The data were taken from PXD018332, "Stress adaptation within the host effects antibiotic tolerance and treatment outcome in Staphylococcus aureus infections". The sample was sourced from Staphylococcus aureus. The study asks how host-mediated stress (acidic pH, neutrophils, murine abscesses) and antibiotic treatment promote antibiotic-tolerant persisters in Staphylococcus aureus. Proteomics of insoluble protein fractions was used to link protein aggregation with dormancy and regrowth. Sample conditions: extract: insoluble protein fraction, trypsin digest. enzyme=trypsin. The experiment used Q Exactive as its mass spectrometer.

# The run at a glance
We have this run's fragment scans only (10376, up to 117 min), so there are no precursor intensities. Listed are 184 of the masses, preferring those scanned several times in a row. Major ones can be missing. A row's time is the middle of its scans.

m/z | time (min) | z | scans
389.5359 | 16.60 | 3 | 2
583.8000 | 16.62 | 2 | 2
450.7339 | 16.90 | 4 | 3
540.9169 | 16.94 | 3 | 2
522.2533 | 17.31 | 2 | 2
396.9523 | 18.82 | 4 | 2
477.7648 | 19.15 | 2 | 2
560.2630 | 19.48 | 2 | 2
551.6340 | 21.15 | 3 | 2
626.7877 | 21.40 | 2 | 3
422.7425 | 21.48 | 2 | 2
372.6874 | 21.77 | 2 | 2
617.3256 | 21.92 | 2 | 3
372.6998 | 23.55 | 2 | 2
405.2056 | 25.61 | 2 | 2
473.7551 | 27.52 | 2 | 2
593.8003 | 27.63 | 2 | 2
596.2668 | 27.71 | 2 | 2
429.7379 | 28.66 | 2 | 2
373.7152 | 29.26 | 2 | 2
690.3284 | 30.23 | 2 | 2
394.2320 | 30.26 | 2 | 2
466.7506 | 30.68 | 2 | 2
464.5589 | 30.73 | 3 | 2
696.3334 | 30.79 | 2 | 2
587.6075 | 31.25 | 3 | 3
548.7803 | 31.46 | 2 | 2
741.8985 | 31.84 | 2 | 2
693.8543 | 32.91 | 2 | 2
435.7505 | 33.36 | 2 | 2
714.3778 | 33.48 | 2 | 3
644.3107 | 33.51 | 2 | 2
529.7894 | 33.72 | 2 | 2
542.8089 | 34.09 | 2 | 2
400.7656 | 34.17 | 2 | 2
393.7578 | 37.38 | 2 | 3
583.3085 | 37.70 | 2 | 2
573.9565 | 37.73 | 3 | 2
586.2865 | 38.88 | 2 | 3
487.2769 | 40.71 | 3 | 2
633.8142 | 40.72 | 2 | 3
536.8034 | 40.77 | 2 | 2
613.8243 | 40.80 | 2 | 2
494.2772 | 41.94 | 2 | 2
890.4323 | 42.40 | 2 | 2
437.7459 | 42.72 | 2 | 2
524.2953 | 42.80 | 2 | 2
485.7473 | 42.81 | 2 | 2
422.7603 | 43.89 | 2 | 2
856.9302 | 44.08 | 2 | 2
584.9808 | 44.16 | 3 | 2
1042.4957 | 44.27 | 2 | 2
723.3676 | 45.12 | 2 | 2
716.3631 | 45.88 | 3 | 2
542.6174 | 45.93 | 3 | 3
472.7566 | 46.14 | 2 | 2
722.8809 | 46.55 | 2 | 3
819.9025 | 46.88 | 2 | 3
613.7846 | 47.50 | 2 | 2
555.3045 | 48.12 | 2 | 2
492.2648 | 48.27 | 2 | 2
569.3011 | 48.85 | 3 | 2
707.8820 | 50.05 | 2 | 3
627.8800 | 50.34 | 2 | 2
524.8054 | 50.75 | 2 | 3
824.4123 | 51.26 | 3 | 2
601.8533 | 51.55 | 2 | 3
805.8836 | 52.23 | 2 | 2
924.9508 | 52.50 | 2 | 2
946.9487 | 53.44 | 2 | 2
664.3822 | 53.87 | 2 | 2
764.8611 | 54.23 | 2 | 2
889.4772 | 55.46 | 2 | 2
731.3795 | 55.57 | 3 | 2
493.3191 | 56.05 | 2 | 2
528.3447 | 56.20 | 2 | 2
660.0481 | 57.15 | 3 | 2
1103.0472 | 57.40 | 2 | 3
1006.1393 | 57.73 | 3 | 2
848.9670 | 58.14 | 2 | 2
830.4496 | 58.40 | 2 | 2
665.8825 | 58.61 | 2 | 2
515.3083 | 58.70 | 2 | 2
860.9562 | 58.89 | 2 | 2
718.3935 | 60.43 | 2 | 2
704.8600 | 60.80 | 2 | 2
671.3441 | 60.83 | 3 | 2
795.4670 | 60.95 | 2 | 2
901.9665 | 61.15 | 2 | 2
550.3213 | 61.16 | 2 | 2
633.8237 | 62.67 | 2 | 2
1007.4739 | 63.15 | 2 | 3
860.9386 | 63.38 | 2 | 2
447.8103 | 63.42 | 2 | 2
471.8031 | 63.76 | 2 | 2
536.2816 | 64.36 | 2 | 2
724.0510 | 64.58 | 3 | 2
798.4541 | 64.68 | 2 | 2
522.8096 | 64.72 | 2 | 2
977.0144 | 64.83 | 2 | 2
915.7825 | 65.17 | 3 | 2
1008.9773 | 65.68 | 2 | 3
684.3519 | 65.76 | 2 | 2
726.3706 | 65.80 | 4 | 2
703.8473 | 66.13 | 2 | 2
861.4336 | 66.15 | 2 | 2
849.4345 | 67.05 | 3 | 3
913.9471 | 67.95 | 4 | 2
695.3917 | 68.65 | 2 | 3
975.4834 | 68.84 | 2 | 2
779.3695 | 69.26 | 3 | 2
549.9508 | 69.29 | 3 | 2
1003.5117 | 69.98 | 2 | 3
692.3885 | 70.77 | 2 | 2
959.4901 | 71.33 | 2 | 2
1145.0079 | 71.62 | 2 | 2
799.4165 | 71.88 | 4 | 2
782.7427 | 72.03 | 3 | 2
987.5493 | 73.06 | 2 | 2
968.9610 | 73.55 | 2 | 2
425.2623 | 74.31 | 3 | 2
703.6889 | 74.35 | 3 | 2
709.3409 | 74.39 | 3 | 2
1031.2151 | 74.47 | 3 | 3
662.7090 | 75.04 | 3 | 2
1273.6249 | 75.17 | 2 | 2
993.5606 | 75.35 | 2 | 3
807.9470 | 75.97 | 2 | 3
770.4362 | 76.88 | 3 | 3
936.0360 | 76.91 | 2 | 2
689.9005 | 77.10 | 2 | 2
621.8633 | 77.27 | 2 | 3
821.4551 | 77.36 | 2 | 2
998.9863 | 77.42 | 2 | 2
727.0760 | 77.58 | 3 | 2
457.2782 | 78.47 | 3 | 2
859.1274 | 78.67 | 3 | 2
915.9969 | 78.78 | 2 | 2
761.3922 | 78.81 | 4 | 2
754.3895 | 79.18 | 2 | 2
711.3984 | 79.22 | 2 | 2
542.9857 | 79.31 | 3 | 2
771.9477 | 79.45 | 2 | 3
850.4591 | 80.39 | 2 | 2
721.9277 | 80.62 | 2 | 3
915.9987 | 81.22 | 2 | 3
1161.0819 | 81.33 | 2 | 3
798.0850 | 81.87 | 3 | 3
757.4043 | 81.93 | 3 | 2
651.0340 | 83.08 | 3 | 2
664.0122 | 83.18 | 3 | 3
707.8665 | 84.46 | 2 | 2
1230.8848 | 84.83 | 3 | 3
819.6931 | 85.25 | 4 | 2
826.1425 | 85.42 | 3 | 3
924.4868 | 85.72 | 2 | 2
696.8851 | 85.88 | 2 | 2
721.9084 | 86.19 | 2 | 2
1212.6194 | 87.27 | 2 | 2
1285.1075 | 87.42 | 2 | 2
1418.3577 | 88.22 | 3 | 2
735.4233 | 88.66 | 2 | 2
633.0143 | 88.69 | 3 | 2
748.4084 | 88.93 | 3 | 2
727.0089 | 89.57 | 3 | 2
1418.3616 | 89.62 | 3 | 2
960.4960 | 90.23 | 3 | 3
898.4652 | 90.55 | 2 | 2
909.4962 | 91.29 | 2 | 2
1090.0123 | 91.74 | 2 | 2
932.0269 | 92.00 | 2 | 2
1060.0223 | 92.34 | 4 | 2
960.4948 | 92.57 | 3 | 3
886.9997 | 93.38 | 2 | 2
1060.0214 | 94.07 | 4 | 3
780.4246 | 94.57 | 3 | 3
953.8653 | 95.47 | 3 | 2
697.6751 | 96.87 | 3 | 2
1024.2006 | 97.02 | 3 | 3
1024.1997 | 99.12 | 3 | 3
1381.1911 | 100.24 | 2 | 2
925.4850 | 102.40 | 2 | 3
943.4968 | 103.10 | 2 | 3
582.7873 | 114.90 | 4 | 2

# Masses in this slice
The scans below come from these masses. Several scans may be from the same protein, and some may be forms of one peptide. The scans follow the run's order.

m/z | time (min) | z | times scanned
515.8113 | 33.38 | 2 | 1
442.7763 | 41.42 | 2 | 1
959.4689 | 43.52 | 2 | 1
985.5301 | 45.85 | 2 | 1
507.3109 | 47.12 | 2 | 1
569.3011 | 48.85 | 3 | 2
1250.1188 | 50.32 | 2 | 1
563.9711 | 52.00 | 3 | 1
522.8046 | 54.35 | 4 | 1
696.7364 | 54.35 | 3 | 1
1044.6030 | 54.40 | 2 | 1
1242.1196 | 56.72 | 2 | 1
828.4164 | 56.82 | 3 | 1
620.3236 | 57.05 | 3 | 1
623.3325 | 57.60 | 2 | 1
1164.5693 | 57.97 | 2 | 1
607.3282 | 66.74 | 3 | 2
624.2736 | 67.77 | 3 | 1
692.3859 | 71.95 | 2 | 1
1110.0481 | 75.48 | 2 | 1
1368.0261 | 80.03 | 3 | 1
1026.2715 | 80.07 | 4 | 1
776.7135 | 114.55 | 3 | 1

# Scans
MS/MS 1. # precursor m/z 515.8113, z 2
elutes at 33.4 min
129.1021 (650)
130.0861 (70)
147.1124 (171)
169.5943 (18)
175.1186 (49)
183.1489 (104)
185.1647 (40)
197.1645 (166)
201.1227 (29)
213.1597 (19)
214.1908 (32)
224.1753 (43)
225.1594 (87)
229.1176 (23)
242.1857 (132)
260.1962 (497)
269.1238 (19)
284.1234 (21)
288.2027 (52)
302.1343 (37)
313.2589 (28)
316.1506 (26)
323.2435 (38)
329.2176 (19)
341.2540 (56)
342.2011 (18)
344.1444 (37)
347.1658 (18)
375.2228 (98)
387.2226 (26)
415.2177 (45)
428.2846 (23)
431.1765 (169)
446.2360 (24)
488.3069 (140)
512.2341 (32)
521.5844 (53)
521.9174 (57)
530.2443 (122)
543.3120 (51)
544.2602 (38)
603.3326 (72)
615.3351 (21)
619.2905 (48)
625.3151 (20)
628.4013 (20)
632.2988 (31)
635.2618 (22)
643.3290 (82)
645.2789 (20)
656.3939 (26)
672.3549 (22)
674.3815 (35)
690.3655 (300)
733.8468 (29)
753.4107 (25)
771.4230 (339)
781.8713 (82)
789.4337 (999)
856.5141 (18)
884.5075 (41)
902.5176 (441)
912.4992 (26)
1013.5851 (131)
Suggested sequence: KIVSDLDLK
Probability: 99%
Labelled peaks: y7 at 789.4337, y1-H2O at 129.1021, y2 at 260.1962, y8 at 902.5176, b7 at 771.4230, y6 at 690.3655, y1 at 147.1124, internal SDLD at 431.1765, y4 at 488.3069, b2 at 242.1857, y3 at 375.2228, b2-NH3 at 225.1594, y5 at 603.3326, y1-NH3 at 130.0861, b3 at 341.2540, b5 at 543.3120, internal IVSD at 415.2177, b2-H2O at 224.1753, b8 at 884.5075, internal IV-CO at 185.1647, b3-H2O at 323.2435, internal VSD at 302.1343, internal DLD at 344.1444, a2 at 214.1908, internal DL-CO at 201.1227, a3 at 313.2589, internal SDL at 316.1506, b6 at 656.3939, b7-H2O at 753.4107, b4 at 428.2846, internal DL at 229.1176, y6-H2O at 672.3549, internal VSD-H2O at 284.1234, a6 at 628.4013, internal IV at 213.1597, a8 at 856.5141, internal LDL at 342.2011

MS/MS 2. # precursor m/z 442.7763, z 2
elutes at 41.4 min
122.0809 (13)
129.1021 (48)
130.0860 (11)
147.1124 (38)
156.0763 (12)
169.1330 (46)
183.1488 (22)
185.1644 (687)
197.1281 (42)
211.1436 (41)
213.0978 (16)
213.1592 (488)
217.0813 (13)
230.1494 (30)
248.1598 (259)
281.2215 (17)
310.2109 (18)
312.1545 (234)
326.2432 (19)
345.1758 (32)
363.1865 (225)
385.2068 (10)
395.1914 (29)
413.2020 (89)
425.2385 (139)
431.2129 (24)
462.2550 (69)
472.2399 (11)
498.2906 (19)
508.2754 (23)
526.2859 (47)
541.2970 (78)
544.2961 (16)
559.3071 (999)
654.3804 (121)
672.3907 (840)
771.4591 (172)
Suggested sequence: IVLPVDTK
Probability: 99%
Labelled peaks: y5 at 559.3071, y6 at 672.3907, a2 at 185.1644, b2 at 213.1592, y2 at 248.1598, internal PVD at 312.1545, y3 at 363.1865, y7 at 771.4591, internal LPVD at 425.2385, y6-H2O at 654.3804, internal PVDT at 413.2020, y5-H2O at 541.2970, y4 at 462.2550, y1-H2O at 129.1021, internal PV-CO at 169.1330, internal PV at 197.1281, internal LP at 211.1436, y1 at 147.1124, y3-H2O at 345.1758, y2-H2O at 230.1494, internal LP-CO at 183.1488, b3 at 326.2432, internal VLP at 310.2109, internal DT at 217.0813, y1-NH3 at 130.0860

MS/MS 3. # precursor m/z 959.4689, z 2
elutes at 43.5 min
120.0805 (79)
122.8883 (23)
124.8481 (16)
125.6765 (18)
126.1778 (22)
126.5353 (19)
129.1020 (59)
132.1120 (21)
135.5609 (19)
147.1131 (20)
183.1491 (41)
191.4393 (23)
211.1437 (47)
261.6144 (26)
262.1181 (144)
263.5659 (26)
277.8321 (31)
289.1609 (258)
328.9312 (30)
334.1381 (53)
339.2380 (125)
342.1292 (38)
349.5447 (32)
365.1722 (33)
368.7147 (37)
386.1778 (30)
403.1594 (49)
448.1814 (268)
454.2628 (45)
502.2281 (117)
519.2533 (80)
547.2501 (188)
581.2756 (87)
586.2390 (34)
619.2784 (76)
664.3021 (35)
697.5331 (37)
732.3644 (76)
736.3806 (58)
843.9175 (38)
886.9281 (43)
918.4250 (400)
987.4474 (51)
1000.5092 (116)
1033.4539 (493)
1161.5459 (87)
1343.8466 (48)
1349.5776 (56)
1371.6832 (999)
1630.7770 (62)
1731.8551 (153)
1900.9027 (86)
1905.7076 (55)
Suggested sequence: ADFNVPLKDGEITNDNR
Probability: 99%
Labelled peaks: y12 at 1371.6832, y9 at 1033.4539, y8 at 918.4250, b4 at 448.1814, y2 at 289.1609, b5 at 547.2501, y15 at 1731.8551, internal FN at 262.1181, internal PLK at 339.2380, b9 at 1000.5092, y10 2+ at 581.2756, y10 at 1161.5459, a5 at 519.2533, Imm-F at 120.0805, y5 at 619.2784, y6 at 732.3644, b3 at 334.1381, internal PL at 211.1437, internal PLKD at 454.2628, internal PL-CO at 183.1491, y3-H2O at 386.1778

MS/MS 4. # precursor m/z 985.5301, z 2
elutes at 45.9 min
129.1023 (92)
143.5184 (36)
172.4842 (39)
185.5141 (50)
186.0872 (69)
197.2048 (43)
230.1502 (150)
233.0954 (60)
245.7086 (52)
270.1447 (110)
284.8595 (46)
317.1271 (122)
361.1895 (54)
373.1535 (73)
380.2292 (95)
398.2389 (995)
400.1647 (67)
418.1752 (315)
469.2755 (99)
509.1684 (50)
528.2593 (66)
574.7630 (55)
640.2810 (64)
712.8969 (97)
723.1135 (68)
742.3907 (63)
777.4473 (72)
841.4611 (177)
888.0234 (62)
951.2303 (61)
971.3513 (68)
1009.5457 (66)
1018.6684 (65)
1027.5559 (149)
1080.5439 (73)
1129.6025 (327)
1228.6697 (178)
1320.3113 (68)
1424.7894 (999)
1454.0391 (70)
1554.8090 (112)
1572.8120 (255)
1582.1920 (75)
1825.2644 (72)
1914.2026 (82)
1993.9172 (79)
Suggested sequence: ANMTKPVVGFIGGQTAPPGK
Probability: 90%
Labelled peaks: y15 at 1424.7894, y4 at 398.2389, y12 at 1129.6025, b4 at 418.1752, b16 at 1572.8120, y13 at 1228.6697, b8 at 841.4611, internal TK at 230.1502, b3 at 317.1271, b16-H2O at 1554.8090, internal TAP at 270.1447, y5 at 469.2755, y15 2+ at 712.8969, y4-H2O at 380.2292, y1-H2O at 129.1023, b2 at 186.0872, b4-H2O at 400.1647, b5-H2O at 528.2593, b7 at 742.3907, internal MT at 233.0954, internal MTK at 361.1895

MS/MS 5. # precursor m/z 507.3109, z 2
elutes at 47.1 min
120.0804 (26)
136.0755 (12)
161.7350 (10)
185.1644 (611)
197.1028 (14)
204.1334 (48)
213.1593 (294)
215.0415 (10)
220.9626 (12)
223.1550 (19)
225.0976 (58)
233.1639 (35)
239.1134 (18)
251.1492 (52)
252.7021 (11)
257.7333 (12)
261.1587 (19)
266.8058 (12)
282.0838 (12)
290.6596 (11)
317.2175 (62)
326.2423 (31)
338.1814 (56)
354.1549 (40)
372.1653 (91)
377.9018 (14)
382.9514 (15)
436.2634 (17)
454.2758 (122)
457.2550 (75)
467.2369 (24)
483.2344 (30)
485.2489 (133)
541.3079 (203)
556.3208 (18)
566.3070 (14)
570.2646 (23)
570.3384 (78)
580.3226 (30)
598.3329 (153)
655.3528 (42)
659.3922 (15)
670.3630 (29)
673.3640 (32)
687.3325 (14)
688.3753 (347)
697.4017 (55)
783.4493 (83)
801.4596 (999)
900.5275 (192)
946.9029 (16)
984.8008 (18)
Suggested sequence: IVLFSHLGK
Probability: 99%
Labelled peaks: y7 at 801.4596, a2 at 185.1644, y6 at 688.3753, b2 at 213.1593, y5 at 541.3079, y8 at 900.5275, internal LFSH at 485.2489, y4 at 454.2758, internal FSH at 372.1653, y7-H2O at 783.4493, y3 at 317.2175, internal SH at 225.0976, internal SHL at 338.1814, b6 at 697.4017, internal HL at 251.1492, y2 at 204.1334, internal FSH-H2O at 354.1549, internal LF-CO at 233.1639, b3 at 326.2423, y6-H2O at 670.3630, Imm-F at 120.0804, internal LF at 261.1587, internal HL-CO at 223.1550, y4-H2O at 436.2634, internal SH-CO at 197.1028

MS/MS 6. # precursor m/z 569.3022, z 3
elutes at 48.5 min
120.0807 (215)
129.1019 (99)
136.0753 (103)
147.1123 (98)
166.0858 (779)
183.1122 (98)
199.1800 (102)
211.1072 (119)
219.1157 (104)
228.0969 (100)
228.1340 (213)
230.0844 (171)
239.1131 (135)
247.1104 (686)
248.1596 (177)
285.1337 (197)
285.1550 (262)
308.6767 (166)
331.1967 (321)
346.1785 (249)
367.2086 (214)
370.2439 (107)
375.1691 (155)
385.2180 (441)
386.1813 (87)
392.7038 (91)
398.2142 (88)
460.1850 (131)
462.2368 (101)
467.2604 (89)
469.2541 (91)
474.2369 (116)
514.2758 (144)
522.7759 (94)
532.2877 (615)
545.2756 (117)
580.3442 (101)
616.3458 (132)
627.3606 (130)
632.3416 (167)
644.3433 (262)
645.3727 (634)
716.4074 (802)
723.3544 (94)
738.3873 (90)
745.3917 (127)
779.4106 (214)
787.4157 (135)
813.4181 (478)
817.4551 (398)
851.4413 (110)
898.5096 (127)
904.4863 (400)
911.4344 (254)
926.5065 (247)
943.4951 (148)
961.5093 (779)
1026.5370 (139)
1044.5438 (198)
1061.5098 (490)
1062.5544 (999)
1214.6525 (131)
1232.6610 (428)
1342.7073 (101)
Suggested sequence: VM(ox)VQGITGSTALFHTK
Probability: 99%
Labelled peaks: y10 at 1062.5544, y6 at 716.4074, y9 at 961.5093, b2 at 247.1104, y5 at 645.3727, y4 at 532.2877, y3 at 385.2180, y12 at 1232.6610, y8 at 904.4863, y7 at 817.4551, internal VQG at 285.1550, b6 at 644.3433, b3 at 346.1785, Imm-F at 120.0807, y3-H2O at 367.2086, internal VQ at 228.1340, y10-H2O at 1044.5438, internal FH at 285.1337, y2 at 248.1596, internal M(ox)VQ at 375.1691, y9-H2O at 943.4951, y4-H2O at 514.2758, internal HT at 239.1131, a6 at 616.3458, y12-H2O at 1214.6525, y5-H2O at 627.3606, b7 at 745.3917, b4 at 474.2369, a2 at 219.1157, y13-H2O at 1342.7073, b6-CH4SO at 580.3442, y1-H2O at 129.1019, b2-CH4SO at 183.1122, y1 at 147.1123, y10-H2O 2+ at 522.7759, internal ALFH at 469.2541, b5-CH4SO at 467.2604, internal FHT at 386.1813

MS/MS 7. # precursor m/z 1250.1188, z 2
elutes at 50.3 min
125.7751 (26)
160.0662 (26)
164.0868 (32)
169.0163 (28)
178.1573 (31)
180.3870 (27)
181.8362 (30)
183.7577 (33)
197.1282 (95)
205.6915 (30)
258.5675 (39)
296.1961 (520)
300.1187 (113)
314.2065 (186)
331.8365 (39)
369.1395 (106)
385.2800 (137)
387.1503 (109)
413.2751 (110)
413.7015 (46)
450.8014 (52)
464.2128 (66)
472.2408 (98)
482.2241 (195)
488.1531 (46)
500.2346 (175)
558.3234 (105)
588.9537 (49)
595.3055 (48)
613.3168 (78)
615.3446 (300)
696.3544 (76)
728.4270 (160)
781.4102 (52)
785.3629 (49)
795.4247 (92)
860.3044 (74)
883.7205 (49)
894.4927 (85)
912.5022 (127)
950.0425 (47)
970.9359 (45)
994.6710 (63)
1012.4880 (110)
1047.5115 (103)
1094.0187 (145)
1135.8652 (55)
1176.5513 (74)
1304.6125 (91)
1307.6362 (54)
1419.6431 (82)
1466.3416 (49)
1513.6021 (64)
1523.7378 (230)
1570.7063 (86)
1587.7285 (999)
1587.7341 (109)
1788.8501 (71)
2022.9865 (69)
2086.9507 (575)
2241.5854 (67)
Suggested sequence: ITVVPSDSIPADQEGM(ox)DIGPNTVK
Probability: 90%
Labelled peaks: y20 at 2086.9507, b3-H2O at 296.1961, y6 at 615.3446, y15-CH4SO at 1523.7378, b3 at 314.2065, internal PSDSI at 500.2346, y7 at 728.4270, a4 at 385.2800, b9 at 912.5022, internal PSD at 300.1187, b4 at 413.2751, y15 at 1587.7341, internal PSDS at 387.1503, y5 at 558.3234, y10 at 1047.5115, b2-H2O at 197.1282, y12 at 1304.6125, y15-NH3 at 1570.7063, b9-H2O at 894.4927, y13 at 1419.6431, y11 at 1176.5513, b8-H2O at 781.4102, y15-H2O 2+ at 785.3629

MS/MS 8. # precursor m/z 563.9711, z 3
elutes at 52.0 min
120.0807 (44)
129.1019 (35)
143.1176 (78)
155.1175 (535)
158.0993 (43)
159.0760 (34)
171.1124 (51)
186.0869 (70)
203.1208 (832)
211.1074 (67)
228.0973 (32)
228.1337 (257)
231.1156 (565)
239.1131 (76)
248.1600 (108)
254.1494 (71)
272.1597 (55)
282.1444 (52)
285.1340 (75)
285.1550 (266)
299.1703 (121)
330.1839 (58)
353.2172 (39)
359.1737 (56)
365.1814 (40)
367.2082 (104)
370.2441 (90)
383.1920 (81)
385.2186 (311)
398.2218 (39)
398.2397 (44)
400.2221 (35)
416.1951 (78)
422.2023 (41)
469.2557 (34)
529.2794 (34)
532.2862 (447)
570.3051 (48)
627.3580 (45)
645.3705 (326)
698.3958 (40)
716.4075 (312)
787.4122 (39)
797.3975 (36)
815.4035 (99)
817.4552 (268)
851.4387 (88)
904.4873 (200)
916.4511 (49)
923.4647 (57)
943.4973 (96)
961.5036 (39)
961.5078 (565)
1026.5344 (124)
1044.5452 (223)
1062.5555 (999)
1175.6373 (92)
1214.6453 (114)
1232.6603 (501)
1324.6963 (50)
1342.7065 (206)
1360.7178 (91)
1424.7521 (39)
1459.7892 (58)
Against scan 6, the neutral mass is about 15.99 Da lighter. Shared peaks include scan 6's y4, y5, y6, y7, y8, y9, y10 and y12. Moved by the same mass: scan 6's b2 to 231.1156, b3 to 330.1839.
Suggested sequence: VMVQGITGSTALFHTK
Probability: 99%
Labelled peaks: y10 at 1062.5555, a2 at 203.1208, b2 at 231.1156, y9 at 961.5078, y12 at 1232.6603, y4 at 532.2862, y5 at 645.3705, y6 at 716.4075, y3 at 385.2186, y7 at 817.4552, internal VQG at 285.1550, internal VQ at 228.1337, y10-H2O at 1044.5452, y13-H2O at 1342.7065, y8 at 904.4873, internal QGI at 299.1703, y12-H2O at 1214.6453, y2 at 248.1600, y3-H2O at 367.2082, y9-H2O at 943.4973, y11 at 1175.6373, y13 at 1360.7178, internal GI-CO at 143.1176, internal MVQG at 416.1951, internal HT at 239.1131, internal FH at 285.1340, internal GIT-H2O at 254.1494, internal QG at 186.0869, b3 at 330.1839, y14 at 1459.7892, internal MVQ at 359.1737, internal GIT at 272.1597, internal GI at 171.1124, y5-H2O at 627.3580, internal VQGI at 398.2397, Imm-F at 120.0807, y6-H2O at 698.3958, y1-H2O at 129.1019, y7-H2O 2+ at 400.2221, internal TG at 159.0760, internal ALFH at 469.2557

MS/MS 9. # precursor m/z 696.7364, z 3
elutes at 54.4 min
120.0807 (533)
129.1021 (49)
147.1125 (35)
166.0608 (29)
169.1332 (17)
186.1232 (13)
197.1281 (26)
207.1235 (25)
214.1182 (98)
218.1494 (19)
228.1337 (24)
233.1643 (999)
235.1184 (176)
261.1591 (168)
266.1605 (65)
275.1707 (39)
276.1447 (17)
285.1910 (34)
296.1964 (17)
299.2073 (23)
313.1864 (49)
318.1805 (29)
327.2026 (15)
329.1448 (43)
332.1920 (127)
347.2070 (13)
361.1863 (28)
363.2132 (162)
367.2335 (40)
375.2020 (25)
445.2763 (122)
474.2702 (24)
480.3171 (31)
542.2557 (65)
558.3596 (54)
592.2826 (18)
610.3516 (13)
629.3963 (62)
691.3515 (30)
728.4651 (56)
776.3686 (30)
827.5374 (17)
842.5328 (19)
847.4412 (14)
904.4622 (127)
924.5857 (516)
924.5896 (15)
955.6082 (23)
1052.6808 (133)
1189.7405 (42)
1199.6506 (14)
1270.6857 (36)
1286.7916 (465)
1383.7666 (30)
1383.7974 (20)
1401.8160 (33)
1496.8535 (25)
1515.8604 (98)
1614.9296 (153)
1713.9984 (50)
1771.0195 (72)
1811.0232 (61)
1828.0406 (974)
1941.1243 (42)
Suggested sequence: FIGGVVNDPHKPVVAILGGAK
Probability: 99%
Labelled peaks: a2 at 233.1643, y19 at 1828.0406, Imm-F at 120.0807, y13 at 1286.7916, internal PH at 235.1184, b2 at 261.1591, internal PHK at 363.2132, y16 at 1614.9296, y11 at 1052.6808, y4 at 332.1920, y5 at 445.2763, internal VN at 214.1182, y15 at 1515.8604, y18 at 1771.0195, internal HK at 266.1605, y7 at 629.3963, y19-NH3 at 1811.0232, y8 at 728.4651, y6 at 558.3596, y17 at 1713.9984, internal VVN at 313.1864, y1-H2O at 129.1021, internal VND at 329.1448, y20 at 1941.1243, y12 at 1189.7405, internal PVVA at 367.2335, y3 at 275.1707, y1 at 147.1125, y14 at 1401.8160, internal PVVAI at 480.3171, b3 at 318.1805, internal PV at 197.1281, b4 at 375.2020, internal PH-CO at 207.1235, internal IGG at 228.1337, b5 at 474.2702, y14-H2O at 1383.7974, y2 at 218.1494, internal PV-CO at 169.1332, y9 at 827.5374, internal PVV at 296.1964, internal IGGV at 327.2026, y10 at 924.5896, internal VN-CO at 186.1232, a4 at 347.2070

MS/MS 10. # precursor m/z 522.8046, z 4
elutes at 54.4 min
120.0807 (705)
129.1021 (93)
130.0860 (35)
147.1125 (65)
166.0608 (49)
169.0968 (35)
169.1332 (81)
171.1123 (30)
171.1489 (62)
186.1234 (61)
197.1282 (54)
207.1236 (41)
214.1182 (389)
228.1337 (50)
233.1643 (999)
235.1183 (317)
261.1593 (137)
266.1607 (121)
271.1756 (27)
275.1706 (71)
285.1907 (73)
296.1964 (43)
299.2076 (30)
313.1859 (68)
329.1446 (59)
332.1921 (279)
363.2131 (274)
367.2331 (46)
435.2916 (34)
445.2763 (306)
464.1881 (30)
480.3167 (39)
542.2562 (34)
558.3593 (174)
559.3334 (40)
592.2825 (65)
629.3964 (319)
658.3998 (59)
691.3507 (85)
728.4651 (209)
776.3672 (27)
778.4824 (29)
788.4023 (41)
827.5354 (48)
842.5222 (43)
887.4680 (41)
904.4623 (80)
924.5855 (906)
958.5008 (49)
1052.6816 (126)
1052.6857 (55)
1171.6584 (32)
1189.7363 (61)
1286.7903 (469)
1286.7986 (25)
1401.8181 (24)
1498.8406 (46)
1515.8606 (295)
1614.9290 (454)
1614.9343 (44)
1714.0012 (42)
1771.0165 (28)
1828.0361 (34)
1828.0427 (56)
The same neutral mass as scan 9, at another charge and at about the same time. Shared peaks include that scan's y12, y13, y14, y15, y16, y17, y18 and y19.
Suggested sequence: FIGGVVNDPHKPVVAILGGAK
Probability: 99%
Labelled peaks: a2 at 233.1643, y10 at 924.5855, Imm-F at 120.0807, y13 at 1286.7903, internal VN at 214.1182, y7 at 629.3964, internal PH at 235.1183, y5 at 445.2763, y15 at 1515.8606, y4 at 332.1921, internal PHK at 363.2131, y8 at 728.4651, y6 at 558.3593, b2 at 261.1593, y11 at 1052.6816, internal HK at 266.1607, y1-H2O at 129.1021, internal PV-CO at 169.1332, y3 at 275.1706, internal VVN at 313.1859, y1 at 147.1125, internal VN-CO at 186.1234, y12 at 1189.7363, internal PHKPVV at 658.3998, internal VND at 329.1446, y19 at 1828.0427, internal PV at 197.1282, internal IGG at 228.1337, y9 at 827.5354, y15-NH3 at 1498.8406, internal PVVA at 367.2331, y16 at 1614.9343, internal PVV at 296.1964, y17 at 1714.0012, internal PH-CO at 207.1236, internal PHKPV at 559.3334, internal PVVAI at 480.3167, y1-NH3 at 130.0860, internal NDPH at 464.1881, internal IG at 171.1123, y18 at 1771.0165, y14 at 1401.8181

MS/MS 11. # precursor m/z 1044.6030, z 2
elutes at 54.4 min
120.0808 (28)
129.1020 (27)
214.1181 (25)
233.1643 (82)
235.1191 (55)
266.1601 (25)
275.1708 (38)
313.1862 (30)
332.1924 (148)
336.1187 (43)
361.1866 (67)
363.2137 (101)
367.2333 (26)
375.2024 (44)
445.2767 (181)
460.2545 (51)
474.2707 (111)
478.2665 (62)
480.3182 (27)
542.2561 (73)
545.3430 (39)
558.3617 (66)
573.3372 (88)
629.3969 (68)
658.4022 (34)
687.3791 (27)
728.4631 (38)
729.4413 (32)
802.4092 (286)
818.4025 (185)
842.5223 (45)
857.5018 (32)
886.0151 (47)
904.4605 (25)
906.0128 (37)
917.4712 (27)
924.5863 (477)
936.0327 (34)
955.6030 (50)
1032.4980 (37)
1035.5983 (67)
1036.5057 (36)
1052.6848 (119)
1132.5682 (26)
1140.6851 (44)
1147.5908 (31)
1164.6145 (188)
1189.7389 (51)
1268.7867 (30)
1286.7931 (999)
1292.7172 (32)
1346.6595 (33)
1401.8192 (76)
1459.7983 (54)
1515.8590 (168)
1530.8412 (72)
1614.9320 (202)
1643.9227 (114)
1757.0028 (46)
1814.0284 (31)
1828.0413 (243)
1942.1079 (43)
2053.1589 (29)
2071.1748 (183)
Same neutral mass as scan 10, in a different charge state and at about the same time. Shared peaks include that scan's y10, y11, y12, y13, y14, y15, y16 and y19.
Suggested sequence: FIGGVVNDPHKPVVAILGGAK
Probability: 99%
Labelled peaks: y13 at 1286.7931, y10 at 924.5863, b8 at 802.4092, y19 at 1828.0413, y16 at 1614.9320, b11 at 1164.6145, y5 at 445.2767, y15 at 1515.8590, y4 at 332.1924, y11 at 1052.6848, b16 at 1643.9227, b5 at 474.2707, internal PHK at 363.2137, b6 at 573.3372, a2 at 233.1643, y14 at 1401.8192, b15 at 1530.8412, y7 at 629.3969, parent-H2O 2+ at 1035.5983, y6 at 558.3617, internal PH at 235.1191, b14 at 1459.7983, y12 at 1189.7389, y18 2+ at 886.0151, b17 at 1757.0028, b4 at 375.2024, a6 at 545.3430, y8 at 728.4631, y3 at 275.1708, y19-NH3 2+ at 906.0128, internal PHKPVV at 658.4022, b19 2+ at 936.0327, y17 2+ at 857.5018, b18 at 1814.0284, b11-NH3 at 1147.5908, internal VVN at 313.1862, Imm-F at 120.0808, y1-H2O at 129.1020, b7 at 687.3791, internal PVVAI at 480.3182, internal PVVA at 367.2333, internal VN at 214.1181, internal HK at 266.1601
Probable co-eluting peptide: GYDIEYSQVDVPDQPSFK (2+, m/z 1043.98): b3 at 336.1187, y4 at 478.2665, y7 at 818.4025, y8 at 917.4712, y9 at 1032.4980, y12 at 1346.6595

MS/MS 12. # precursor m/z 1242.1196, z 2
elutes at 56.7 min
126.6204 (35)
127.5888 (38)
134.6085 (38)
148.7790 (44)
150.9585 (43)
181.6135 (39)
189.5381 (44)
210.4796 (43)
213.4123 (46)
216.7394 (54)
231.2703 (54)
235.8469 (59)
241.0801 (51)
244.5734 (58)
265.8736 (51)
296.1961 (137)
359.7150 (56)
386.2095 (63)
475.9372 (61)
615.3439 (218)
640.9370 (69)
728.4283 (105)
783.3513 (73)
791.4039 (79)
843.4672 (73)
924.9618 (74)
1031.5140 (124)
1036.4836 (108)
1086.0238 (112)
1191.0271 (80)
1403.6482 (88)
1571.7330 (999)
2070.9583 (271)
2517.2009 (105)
Against scan 7, the neutral mass is about 16.00 Da lighter. The peaks in common include that scan's y6 and y7. Shifted by that mass: that scan's y10 to 1031.5140, y13 to 1403.6482, y15 to 1571.7330, y20 to 2070.9583.
Suggested sequence: ITVVPSDSIPADQEGMDIGPNTVK
Probability: 90%
Labelled peaks: y15 at 1571.7330, y20 at 2070.9583, y6 at 615.3439, b3-H2O at 296.1961, y10 at 1031.5140, y7 at 728.4283, y13 at 1403.6482

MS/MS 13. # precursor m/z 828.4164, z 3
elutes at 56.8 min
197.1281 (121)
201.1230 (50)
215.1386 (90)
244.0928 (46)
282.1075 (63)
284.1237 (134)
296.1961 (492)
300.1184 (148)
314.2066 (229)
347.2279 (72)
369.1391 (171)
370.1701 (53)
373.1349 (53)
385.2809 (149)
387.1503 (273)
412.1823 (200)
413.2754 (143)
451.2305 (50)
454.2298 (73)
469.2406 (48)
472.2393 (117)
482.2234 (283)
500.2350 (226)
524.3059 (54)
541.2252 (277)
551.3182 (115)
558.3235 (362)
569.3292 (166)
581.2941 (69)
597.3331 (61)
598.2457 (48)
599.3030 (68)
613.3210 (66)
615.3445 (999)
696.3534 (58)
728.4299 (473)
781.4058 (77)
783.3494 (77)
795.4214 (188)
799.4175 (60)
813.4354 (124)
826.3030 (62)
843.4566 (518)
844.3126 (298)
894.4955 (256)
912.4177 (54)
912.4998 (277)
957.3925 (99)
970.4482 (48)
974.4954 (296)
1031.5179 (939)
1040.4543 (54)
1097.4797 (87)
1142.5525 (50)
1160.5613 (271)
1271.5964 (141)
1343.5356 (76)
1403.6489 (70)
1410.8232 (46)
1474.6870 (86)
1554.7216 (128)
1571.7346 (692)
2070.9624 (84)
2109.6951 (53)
The same neutral mass as scan 12, in a different charge state and at about the same time. The peaks in common include scan 12's y6, y7, y10, y13, y15 and y20.
Suggested sequence: ITVVPSDSIPADQEGMDIGPNTVK
Probability: 99%
Labelled peaks: y6 at 615.3445, y10 at 1031.5179, y15 at 1571.7346, y8 at 843.4566, b3-H2O at 296.1961, y7 at 728.4299, y5 at 558.3235, y9 at 974.4954, internal PADQE at 541.2252, b9 at 912.4998, internal PSDS at 387.1503, y11 at 1160.5613, b9-H2O at 894.4955, b3 at 314.2066, internal PSDSI at 500.2350, internal PADQ at 412.1823, a4 at 385.2809, internal PSD at 300.1184, b4 at 413.2754, y12-NH3 at 1271.5964, internal PAD at 284.1237, y15-NH3 at 1554.7216, b2-H2O at 197.1281, b2 at 215.1386, y14 at 1474.6870, y20 at 2070.9624, b8-H2O at 781.4058, y3 at 347.2279, y13 at 1403.6489, internal PSD-H2O at 282.1075, y6-H2O at 597.3331, b8 at 799.4175, internal DQE at 373.1349, internal GPNT at 370.1701, y11-H2O at 1142.5525, internal TV at 201.1230, internal PADQEG at 598.2457, internal DQ at 244.0928

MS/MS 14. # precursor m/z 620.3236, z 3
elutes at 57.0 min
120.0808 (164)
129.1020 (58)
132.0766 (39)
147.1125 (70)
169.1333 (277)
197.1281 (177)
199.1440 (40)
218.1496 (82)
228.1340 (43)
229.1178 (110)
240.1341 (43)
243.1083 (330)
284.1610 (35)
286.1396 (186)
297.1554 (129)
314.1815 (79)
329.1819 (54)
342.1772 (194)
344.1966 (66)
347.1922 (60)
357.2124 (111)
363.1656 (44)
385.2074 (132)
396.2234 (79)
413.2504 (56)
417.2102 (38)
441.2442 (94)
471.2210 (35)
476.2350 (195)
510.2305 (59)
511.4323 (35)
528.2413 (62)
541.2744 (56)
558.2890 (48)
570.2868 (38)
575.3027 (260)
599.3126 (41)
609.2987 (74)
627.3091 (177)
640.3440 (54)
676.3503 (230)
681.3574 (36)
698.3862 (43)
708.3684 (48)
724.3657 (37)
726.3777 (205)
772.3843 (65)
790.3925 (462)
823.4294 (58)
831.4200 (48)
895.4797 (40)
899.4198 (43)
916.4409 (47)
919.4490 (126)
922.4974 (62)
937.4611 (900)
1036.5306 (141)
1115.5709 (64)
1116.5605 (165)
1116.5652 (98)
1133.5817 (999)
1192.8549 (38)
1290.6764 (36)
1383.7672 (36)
Suggested sequence: GGQVVEGVPVFNTVEEAK
Probability: 99%
Labelled peaks: y10 at 1133.5817, y8 at 937.4611, y7 at 790.3925, b3 at 243.1083, internal VP-CO at 169.1333, y5 at 575.3027, y6 at 676.3503, b8 at 726.3777, y4 at 476.2350, b4 at 342.1772, internal VEG at 286.1396, b7 at 627.3091, internal VP at 197.1281, y10-NH3 at 1116.5605, Imm-F at 120.0808, y9 at 1036.5306, internal VVEG at 385.2074, y8-H2O at 919.4490, internal VE at 229.1178, b5 at 441.2442, y2 at 218.1496, a4 at 314.1815, b7-H2O at 609.2987, y1 at 147.1125, internal PVF at 344.1966, y7-H2O at 772.3843, y10-H2O at 1115.5709, b10 at 922.4974, y3 at 347.1922, y1-H2O at 129.1020, b9 at 823.4294, a5 at 413.2504, y3-H2O at 329.1819, b8-H2O at 708.3684, y10-H2O 2+ at 558.2890, internal FNT at 363.1656, internal QV at 228.1340, a8 at 698.3862, a7 at 599.3126, internal VV at 199.1440, b6 at 570.2868

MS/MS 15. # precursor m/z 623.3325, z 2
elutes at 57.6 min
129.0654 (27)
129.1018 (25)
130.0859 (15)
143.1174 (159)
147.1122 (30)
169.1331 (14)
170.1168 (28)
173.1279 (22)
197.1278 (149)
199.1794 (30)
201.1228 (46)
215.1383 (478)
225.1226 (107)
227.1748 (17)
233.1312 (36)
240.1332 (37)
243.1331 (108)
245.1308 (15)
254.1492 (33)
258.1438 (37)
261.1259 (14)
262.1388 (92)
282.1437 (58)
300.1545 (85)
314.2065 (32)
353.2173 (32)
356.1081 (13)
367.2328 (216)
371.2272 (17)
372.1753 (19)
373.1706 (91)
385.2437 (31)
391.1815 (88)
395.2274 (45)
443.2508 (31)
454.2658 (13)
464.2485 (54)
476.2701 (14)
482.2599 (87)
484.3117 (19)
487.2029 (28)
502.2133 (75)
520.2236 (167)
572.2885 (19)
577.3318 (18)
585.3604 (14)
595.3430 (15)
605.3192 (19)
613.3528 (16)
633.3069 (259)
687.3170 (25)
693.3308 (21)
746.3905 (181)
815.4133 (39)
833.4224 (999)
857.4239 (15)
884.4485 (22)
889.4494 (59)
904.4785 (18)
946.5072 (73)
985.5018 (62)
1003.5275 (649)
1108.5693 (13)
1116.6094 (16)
Suggested sequence: EIGISLLEEDK
Probability: 99%
Labelled peaks: y7 at 833.4224, y9 at 1003.5275, a2 at 215.1383, y5 at 633.3069, y6 at 746.3905, y4 at 520.2236, b2 at 243.1331, b2-H2O at 225.1226, y2 at 262.1388, y3-H2O at 373.1706, y3 at 391.1815, b5-H2O at 482.2599, b3 at 300.1545, y4-H2O at 502.2133, y8 at 946.5072, b3-H2O at 282.1437, internal IS at 201.1228, b4-H2O at 395.2274, y7-H2O at 815.4133, internal GIS-H2O at 240.1332, internal GIS at 258.1438, internal ISL at 314.2065, internal SLLE at 443.2508, y1 at 147.1122, internal LL-CO at 199.1794, internal LEED at 487.2029, y1-H2O at 129.1018, internal IS-CO at 173.1279, internal LEE at 372.1753, internal LL at 227.1748, internal IGIS at 371.2272, y10 at 1116.6094, b6 at 613.3528, y1-NH3 at 130.0859, b6-H2O at 595.3430, a6 at 585.3604

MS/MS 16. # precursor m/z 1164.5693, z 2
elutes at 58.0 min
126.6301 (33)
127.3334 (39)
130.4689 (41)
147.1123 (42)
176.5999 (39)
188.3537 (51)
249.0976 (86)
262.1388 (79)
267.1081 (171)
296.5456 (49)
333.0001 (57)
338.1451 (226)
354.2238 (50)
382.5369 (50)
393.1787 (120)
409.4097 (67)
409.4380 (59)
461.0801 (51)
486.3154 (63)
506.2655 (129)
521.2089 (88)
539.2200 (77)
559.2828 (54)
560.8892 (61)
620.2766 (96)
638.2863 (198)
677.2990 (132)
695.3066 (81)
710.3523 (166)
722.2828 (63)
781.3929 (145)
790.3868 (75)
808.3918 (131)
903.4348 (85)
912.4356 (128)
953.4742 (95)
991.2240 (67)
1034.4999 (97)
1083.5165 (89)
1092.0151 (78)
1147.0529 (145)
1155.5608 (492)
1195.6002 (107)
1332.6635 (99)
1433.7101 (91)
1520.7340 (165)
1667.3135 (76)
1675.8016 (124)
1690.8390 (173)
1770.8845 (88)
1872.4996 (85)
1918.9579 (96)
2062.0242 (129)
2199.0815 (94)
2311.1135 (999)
Suggested sequence: EHASNVGISTHLETAAGFLMDK
Probability: 99%
Labelled peaks: parent-H2O 2+ at 1155.5608, b3 at 338.1451, b6 at 638.2863, y16 at 1690.8390, b2 at 267.1081, y6 at 710.3523, y14 at 1520.7340, y7 at 781.3929, b7-H2O at 677.2990, b8 at 808.3918, y4 at 506.2655, y20 at 2062.0242, b17 at 1675.8016, y3 at 393.1787, y11 at 1195.6002, y12 at 1332.6635, b6-H2O at 620.2766, y9 at 953.4742, y21 at 2199.0815, y13 at 1433.7101, b5-H2O at 521.2089, b2-H2O at 249.0976, b7 at 695.3066, y2 at 262.1388, b5 at 539.2200, b8-H2O at 790.3868, y1 at 147.1123

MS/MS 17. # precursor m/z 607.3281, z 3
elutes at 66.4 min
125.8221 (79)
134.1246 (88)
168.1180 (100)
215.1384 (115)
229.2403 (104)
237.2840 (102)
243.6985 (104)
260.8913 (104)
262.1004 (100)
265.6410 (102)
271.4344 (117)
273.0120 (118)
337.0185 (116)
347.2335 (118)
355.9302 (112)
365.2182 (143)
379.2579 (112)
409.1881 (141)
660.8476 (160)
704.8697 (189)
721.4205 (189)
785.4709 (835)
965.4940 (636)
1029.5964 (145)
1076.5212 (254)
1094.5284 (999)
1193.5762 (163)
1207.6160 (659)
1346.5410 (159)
Compared with scan 15, the neutral mass is about 574.31 Da heavier. Moved by the same mass: scan 15's y1 to 721.4205 (y6 here), y3 to 965.4940 (y8 here), y4 to 1094.5284 (y9 here), y5 to 1207.6160 (y10 here).
Suggested sequence: EIGISLLEEDKIDFAK
Probability: 90%
Labelled peaks: y9 at 1094.5284, y10 at 1207.6160, y8 at 965.4940, y9-H2O at 1076.5212, y6 at 721.4205, y11 2+ at 660.8476, y3 at 365.2182, a2 at 215.1384

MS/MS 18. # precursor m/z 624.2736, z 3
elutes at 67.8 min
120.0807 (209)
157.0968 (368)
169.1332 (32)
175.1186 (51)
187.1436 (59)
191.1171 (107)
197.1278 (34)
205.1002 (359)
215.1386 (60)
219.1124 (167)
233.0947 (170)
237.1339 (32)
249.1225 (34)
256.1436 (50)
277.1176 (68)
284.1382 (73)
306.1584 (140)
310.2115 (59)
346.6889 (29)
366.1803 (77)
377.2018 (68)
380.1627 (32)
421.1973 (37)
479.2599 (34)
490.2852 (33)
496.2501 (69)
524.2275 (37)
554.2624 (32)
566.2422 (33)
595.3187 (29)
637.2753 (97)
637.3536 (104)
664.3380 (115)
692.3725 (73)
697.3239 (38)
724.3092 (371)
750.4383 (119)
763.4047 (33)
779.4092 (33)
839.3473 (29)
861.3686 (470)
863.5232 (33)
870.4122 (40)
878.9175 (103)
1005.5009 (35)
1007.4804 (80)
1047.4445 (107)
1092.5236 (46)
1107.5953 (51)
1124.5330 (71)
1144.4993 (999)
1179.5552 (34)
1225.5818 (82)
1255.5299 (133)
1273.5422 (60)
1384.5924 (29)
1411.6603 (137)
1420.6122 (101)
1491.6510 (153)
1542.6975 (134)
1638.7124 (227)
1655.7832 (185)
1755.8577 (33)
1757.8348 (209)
Suggested sequence: TMFAFEPWHSAMEMR
Probability: 99%
Labelled peaks: y9 at 1144.4993, y7 at 861.3686, y6 at 724.3092, a2 at 205.1002, y13 at 1638.7124, Imm-F at 120.0807, b2 at 233.0947, internal FA at 219.1124, y12 at 1491.6510, y2 at 306.1584, y10-H2O at 1255.5299, internal FA-CO at 191.1171, y8 at 1047.4445, y11 at 1420.6122, y5 at 637.2753, internal FAF at 366.1803, internal PW at 284.1382, internal FE at 277.1176, y10 at 1273.5422, y1 at 175.1186, internal PW-CO at 256.1436, internal PWH at 421.1973, y8 2+ at 524.2275, internal FE-CO at 249.1225, y4 at 566.2422, b3 at 380.1627

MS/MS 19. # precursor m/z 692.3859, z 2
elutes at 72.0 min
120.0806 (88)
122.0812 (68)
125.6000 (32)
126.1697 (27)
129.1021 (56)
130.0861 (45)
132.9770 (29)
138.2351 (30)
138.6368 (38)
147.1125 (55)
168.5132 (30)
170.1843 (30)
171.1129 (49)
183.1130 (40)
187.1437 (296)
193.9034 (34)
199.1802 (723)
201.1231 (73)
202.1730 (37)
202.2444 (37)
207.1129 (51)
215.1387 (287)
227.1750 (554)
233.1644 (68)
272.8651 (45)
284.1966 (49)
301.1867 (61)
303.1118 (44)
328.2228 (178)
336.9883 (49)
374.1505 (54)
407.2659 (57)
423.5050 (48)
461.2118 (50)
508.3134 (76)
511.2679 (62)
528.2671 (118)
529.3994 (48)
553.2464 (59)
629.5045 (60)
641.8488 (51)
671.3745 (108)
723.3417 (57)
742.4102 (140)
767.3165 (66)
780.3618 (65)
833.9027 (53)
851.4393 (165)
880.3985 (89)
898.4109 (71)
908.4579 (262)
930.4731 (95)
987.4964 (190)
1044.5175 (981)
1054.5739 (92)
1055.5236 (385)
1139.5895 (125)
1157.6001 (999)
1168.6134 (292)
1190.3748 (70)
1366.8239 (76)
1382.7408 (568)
Suggested sequence: IIIGGGMAYTFLK
Probability: 99%
Labelled peaks: y11 at 1157.6001, y10 at 1044.5175, a2 at 199.1802, b2 at 227.1750, y9 at 987.4964, y6 at 742.4102, y11-H2O at 1139.5895, y5 at 671.3745, y8 at 930.4731, Imm-F at 120.0806, y4 at 508.3134, y3 at 407.2659, y1-H2O at 129.1021, y1 at 147.1125, internal IG at 171.1129, internal IIG at 284.1966, y1-NH3 at 130.0861, internal GGGM at 303.1118

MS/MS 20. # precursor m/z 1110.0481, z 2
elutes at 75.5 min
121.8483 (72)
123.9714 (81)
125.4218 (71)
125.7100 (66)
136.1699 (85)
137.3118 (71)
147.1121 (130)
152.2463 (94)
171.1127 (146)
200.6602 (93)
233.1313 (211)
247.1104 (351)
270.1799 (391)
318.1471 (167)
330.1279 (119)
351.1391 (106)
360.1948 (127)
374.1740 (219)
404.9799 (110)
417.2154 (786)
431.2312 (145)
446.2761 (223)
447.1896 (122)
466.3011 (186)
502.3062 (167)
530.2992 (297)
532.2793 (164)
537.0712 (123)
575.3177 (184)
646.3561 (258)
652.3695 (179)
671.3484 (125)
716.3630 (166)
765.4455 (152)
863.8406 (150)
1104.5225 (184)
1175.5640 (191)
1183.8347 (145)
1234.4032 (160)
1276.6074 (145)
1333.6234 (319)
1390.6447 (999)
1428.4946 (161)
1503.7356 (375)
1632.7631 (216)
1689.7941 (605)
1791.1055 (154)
Suggested sequence: AVVM(ox)IGEIGGTAEEEAAEWIK
Probability: 99%
Labelled peaks: y13 at 1390.6447, b4 at 417.2154, y16 at 1689.7941, b3 at 270.1799, y14 at 1503.7356, internal VM(ox) at 247.1104, y12 at 1333.6234, b5 at 530.2992, y5 at 646.3561, y3 at 446.2761, y15 at 1632.7631, y10 at 1175.5640, b5-CH4SO at 466.3011, y4 at 575.3177, y9 at 1104.5225, b7-CH4SO at 652.3695, a5 at 502.3062, internal M(ox)IG at 318.1471, b7 at 716.3630, b8-CH4SO at 765.4455, b2 at 171.1127, y11 at 1276.6074, y1 at 147.1121, internal VM(ox)I at 360.1948, internal M(ox)IGE at 447.1896, internal AEE at 330.1279

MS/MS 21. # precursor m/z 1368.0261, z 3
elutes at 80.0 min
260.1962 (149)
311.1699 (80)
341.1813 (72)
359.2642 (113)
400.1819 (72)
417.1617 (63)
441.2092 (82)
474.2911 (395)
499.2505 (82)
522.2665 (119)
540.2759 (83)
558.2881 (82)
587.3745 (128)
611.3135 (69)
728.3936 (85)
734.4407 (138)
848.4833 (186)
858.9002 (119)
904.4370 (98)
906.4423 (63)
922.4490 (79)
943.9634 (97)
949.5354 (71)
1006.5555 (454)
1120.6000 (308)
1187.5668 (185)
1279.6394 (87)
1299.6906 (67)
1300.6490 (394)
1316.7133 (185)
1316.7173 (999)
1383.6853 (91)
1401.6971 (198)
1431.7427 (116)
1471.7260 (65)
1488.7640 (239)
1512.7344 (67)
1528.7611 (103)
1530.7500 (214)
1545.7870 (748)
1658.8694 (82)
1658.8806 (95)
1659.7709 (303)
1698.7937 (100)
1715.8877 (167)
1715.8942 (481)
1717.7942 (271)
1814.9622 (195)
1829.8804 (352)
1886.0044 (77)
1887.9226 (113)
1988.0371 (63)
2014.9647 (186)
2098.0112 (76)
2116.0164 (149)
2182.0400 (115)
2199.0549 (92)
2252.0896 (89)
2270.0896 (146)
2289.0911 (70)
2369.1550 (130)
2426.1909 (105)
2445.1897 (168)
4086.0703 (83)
Suggested sequence: SGTLTYEAVHQLTEEGIGQTTAVGIGGDPVNGTNFIDVLK
Probability: 99%
Labelled peaks: y12 at 1316.7173, y15 at 1545.7870, y17 at 1715.8942, y9 at 1006.5555, y4 at 474.2911, b12 at 1300.6490, b17 at 1829.8804, y10 at 1120.6000, b15 at 1659.7709, y14 at 1488.7640, b14 at 1530.7500, b13 at 1401.6971, y18 at 1814.9622, b19 at 2014.9647, y7 at 848.4833, b11 at 1187.5668, y2 at 260.1962, b20 at 2116.0164, b22-H2O at 2270.0896, y6 at 734.4407, b23-H2O at 2369.1550, y5 at 587.3745, b16 2+ at 858.9002, y13 at 1431.7427, y3 at 359.2642, b24-H2O at 2426.1909, y15-NH3 at 1528.7611, b16-H2O at 1698.7937, b9-H2O at 904.4370, b18 2+ at 943.9634, b21-H2O at 2199.0549, b13-H2O at 1383.6853, y16 at 1658.8694, internal PVN at 311.1699, b9 at 922.4490, y19 at 1886.0044, b20-H2O at 2098.0112, b4-H2O at 341.1813, y8 at 949.5354, y12-NH3 at 1299.6906, b14-H2O at 1512.7344, y14-NH3 at 1471.7260, b17-H2O 2+ at 906.4423, internal TEEG at 417.1617

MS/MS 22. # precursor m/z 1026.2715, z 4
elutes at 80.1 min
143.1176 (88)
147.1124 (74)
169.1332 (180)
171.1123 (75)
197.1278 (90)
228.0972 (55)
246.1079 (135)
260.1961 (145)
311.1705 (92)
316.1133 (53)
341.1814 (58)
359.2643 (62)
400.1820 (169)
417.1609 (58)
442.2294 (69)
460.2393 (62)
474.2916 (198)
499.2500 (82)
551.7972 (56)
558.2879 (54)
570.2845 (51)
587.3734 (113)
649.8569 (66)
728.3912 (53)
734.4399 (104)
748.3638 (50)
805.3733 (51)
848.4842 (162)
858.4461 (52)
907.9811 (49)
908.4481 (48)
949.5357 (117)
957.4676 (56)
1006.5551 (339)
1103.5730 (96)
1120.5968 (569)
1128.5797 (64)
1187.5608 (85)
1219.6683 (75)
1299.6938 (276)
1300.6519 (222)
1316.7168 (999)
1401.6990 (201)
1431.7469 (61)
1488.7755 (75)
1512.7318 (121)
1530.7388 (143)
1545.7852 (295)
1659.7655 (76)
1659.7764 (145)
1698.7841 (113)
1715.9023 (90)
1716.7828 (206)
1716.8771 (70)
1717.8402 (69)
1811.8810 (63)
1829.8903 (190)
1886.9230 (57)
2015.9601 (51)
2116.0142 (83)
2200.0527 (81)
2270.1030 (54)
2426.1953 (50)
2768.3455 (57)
Same neutral mass as scan 21, at another charge and at about the same time. Recurring here: that scan's y8, y9, y10, y12, y13, y14, y15 and y17.
Suggested sequence: SGTLTYEAVHQLTEEGIGQTTAVGIGGDPVNGTNFIDVLK
Probability: 99%
Labelled peaks: y12 at 1316.7168, y10 at 1120.5968, y9 at 1006.5551, y15 at 1545.7852, y12-NH3 at 1299.6938, b12 at 1300.6519, b13 at 1401.6990, y4 at 474.2916, b17 at 1829.8903, internal PV-CO at 169.1332, y7 at 848.4842, y2 at 260.1961, b15 at 1659.7764, b14 at 1530.7388, b3 at 246.1079, b14-H2O at 1512.7318, y8 at 949.5357, y5 at 587.3734, b16-H2O at 1698.7841, y6 at 734.4399, y10-NH3 at 1103.5730, internal PVN at 311.1705, internal PV at 197.1278, y17 at 1715.9023, internal AV-CO at 143.1176, b11 at 1187.5608, b20 at 2116.0142, b21-NH3 at 2200.0527, y14 at 1488.7755, internal AV at 171.1123, y11 at 1219.6683, y1 at 147.1124, b5-H2O at 442.2294, y12-H2O 2+ at 649.8569, y23-NH3 2+ at 1128.5797, b17-H2O at 1811.8810, b5 at 460.2393, y3 at 359.2643, y13 at 1431.7469, internal TEEG at 417.1609, b4-H2O at 341.1814, b18 at 1886.9230, b28-H2O at 2768.3455, y10-H2O 2+ at 551.7972, b3-H2O at 228.0972, b22-H2O at 2270.1030, internal EEG at 316.1133, y17 2+ at 858.4461, b8-H2O at 805.3733, b24-H2O at 2426.1953, y18 2+ at 907.9811

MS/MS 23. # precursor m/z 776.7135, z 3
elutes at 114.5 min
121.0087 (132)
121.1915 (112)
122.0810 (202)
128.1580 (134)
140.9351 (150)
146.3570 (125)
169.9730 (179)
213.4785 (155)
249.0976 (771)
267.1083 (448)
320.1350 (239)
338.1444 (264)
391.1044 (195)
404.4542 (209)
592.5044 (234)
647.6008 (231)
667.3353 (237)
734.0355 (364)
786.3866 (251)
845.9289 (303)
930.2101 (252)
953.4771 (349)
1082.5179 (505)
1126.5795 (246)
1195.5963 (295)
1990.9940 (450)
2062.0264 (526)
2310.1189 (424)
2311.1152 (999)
Same neutral mass as scan 16, at another charge, but 57 min later. Shared peaks include that scan's b2, b3, y9, y11 and y20.
Suggested sequence: EHASNVGISTHLETAAGFLMDK
Probability: 90%
Labelled peaks: b2-H2O at 249.0976, y20 at 2062.0264, y10 at 1082.5179, y19 at 1990.9940, b2 at 267.1083, y9 at 953.4771, y16 2+ at 845.9289, y11 at 1195.5963, b3 at 338.1444, b3-H2O at 320.1350

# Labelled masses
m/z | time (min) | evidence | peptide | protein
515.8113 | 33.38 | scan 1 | KIVSDLDLK | pgk
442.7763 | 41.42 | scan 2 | IVLPVDTK | pgk
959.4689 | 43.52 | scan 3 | ADFNVPLKDGEITNDNR | pgk
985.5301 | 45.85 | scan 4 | ANMTKPVVGFIGGQTAPPGK | sucD
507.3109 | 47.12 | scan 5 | IVLFSHLGK | pgk
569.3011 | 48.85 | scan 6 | VM(ox)VQGITGSTALFHTK | sucD
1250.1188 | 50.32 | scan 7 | ITVVPSDSIPADQEGM(ox)DIGPNTVK | pgk
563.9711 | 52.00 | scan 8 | VMVQGITGSTALFHTK | sucD
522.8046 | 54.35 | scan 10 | FIGGVVNDPHKPVVAILGGAK | pgk
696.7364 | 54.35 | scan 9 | FIGGVVNDPHKPVVAILGGAK | pgk
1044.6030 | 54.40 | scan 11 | FIGGVVNDPHKPVVAILGGAK | pgk
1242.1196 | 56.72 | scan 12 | ITVVPSDSIPADQEGMDIGPNTVK | pgk
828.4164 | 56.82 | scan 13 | ITVVPSDSIPADQEGMDIGPNTVK | pgk
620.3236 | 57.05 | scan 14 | GGQVVEGVPVFNTVEEAK | sucD
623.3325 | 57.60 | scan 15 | EIGISLLEEDK | pgk
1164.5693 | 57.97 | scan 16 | EHASNVGISTHLETAAGFLMDK | pgk
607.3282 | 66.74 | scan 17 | EIGISLLEEDKIDFAK | pgk
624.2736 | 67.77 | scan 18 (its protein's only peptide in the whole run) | TMFAFEPWHSAMEMR | Myosin-cross-reactive antigen (A0ABF7PLP5) (rests on one peptide)
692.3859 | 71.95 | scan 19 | IIIGGGMAYTFLK | pgk
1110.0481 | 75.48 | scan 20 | AVVM(ox)IGEIGGTAEEEAAEWIK | sucD
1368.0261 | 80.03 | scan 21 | SGTLTYEAVHQLTEEGIGQTTAVGIGGDPVNGTNFIDVLK | sucD
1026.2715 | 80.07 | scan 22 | SGTLTYEAVHQLTEEGIGQTTAVGIGGDPVNGTNFIDVLK | sucD
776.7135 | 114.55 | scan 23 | EHASNVGISTHLETAAGFLMDK | pgk

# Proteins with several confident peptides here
- Scans 1, 2, 3, 5, 7, 9, 10, 11, 12, 13, 15, 16, 17, 19 and 23: 10 peptides of Phosphoglycerate kinase (pgk, P68820). These scans cover residues 4-12, 20-36, 54-62, 157-178, 182-202, 220-232, 237-252, 262-269 and 280-303 of its 396 residues.
- Scans 4, 6, 8, 14, 20, 21 and 22: 5 peptides of Succinate--CoA ligase [ADP-forming] subunit alpha (sucD, P66866). These scans cover residues 11-26, 44-61, 154-193 and 203-243 of its 302 residues.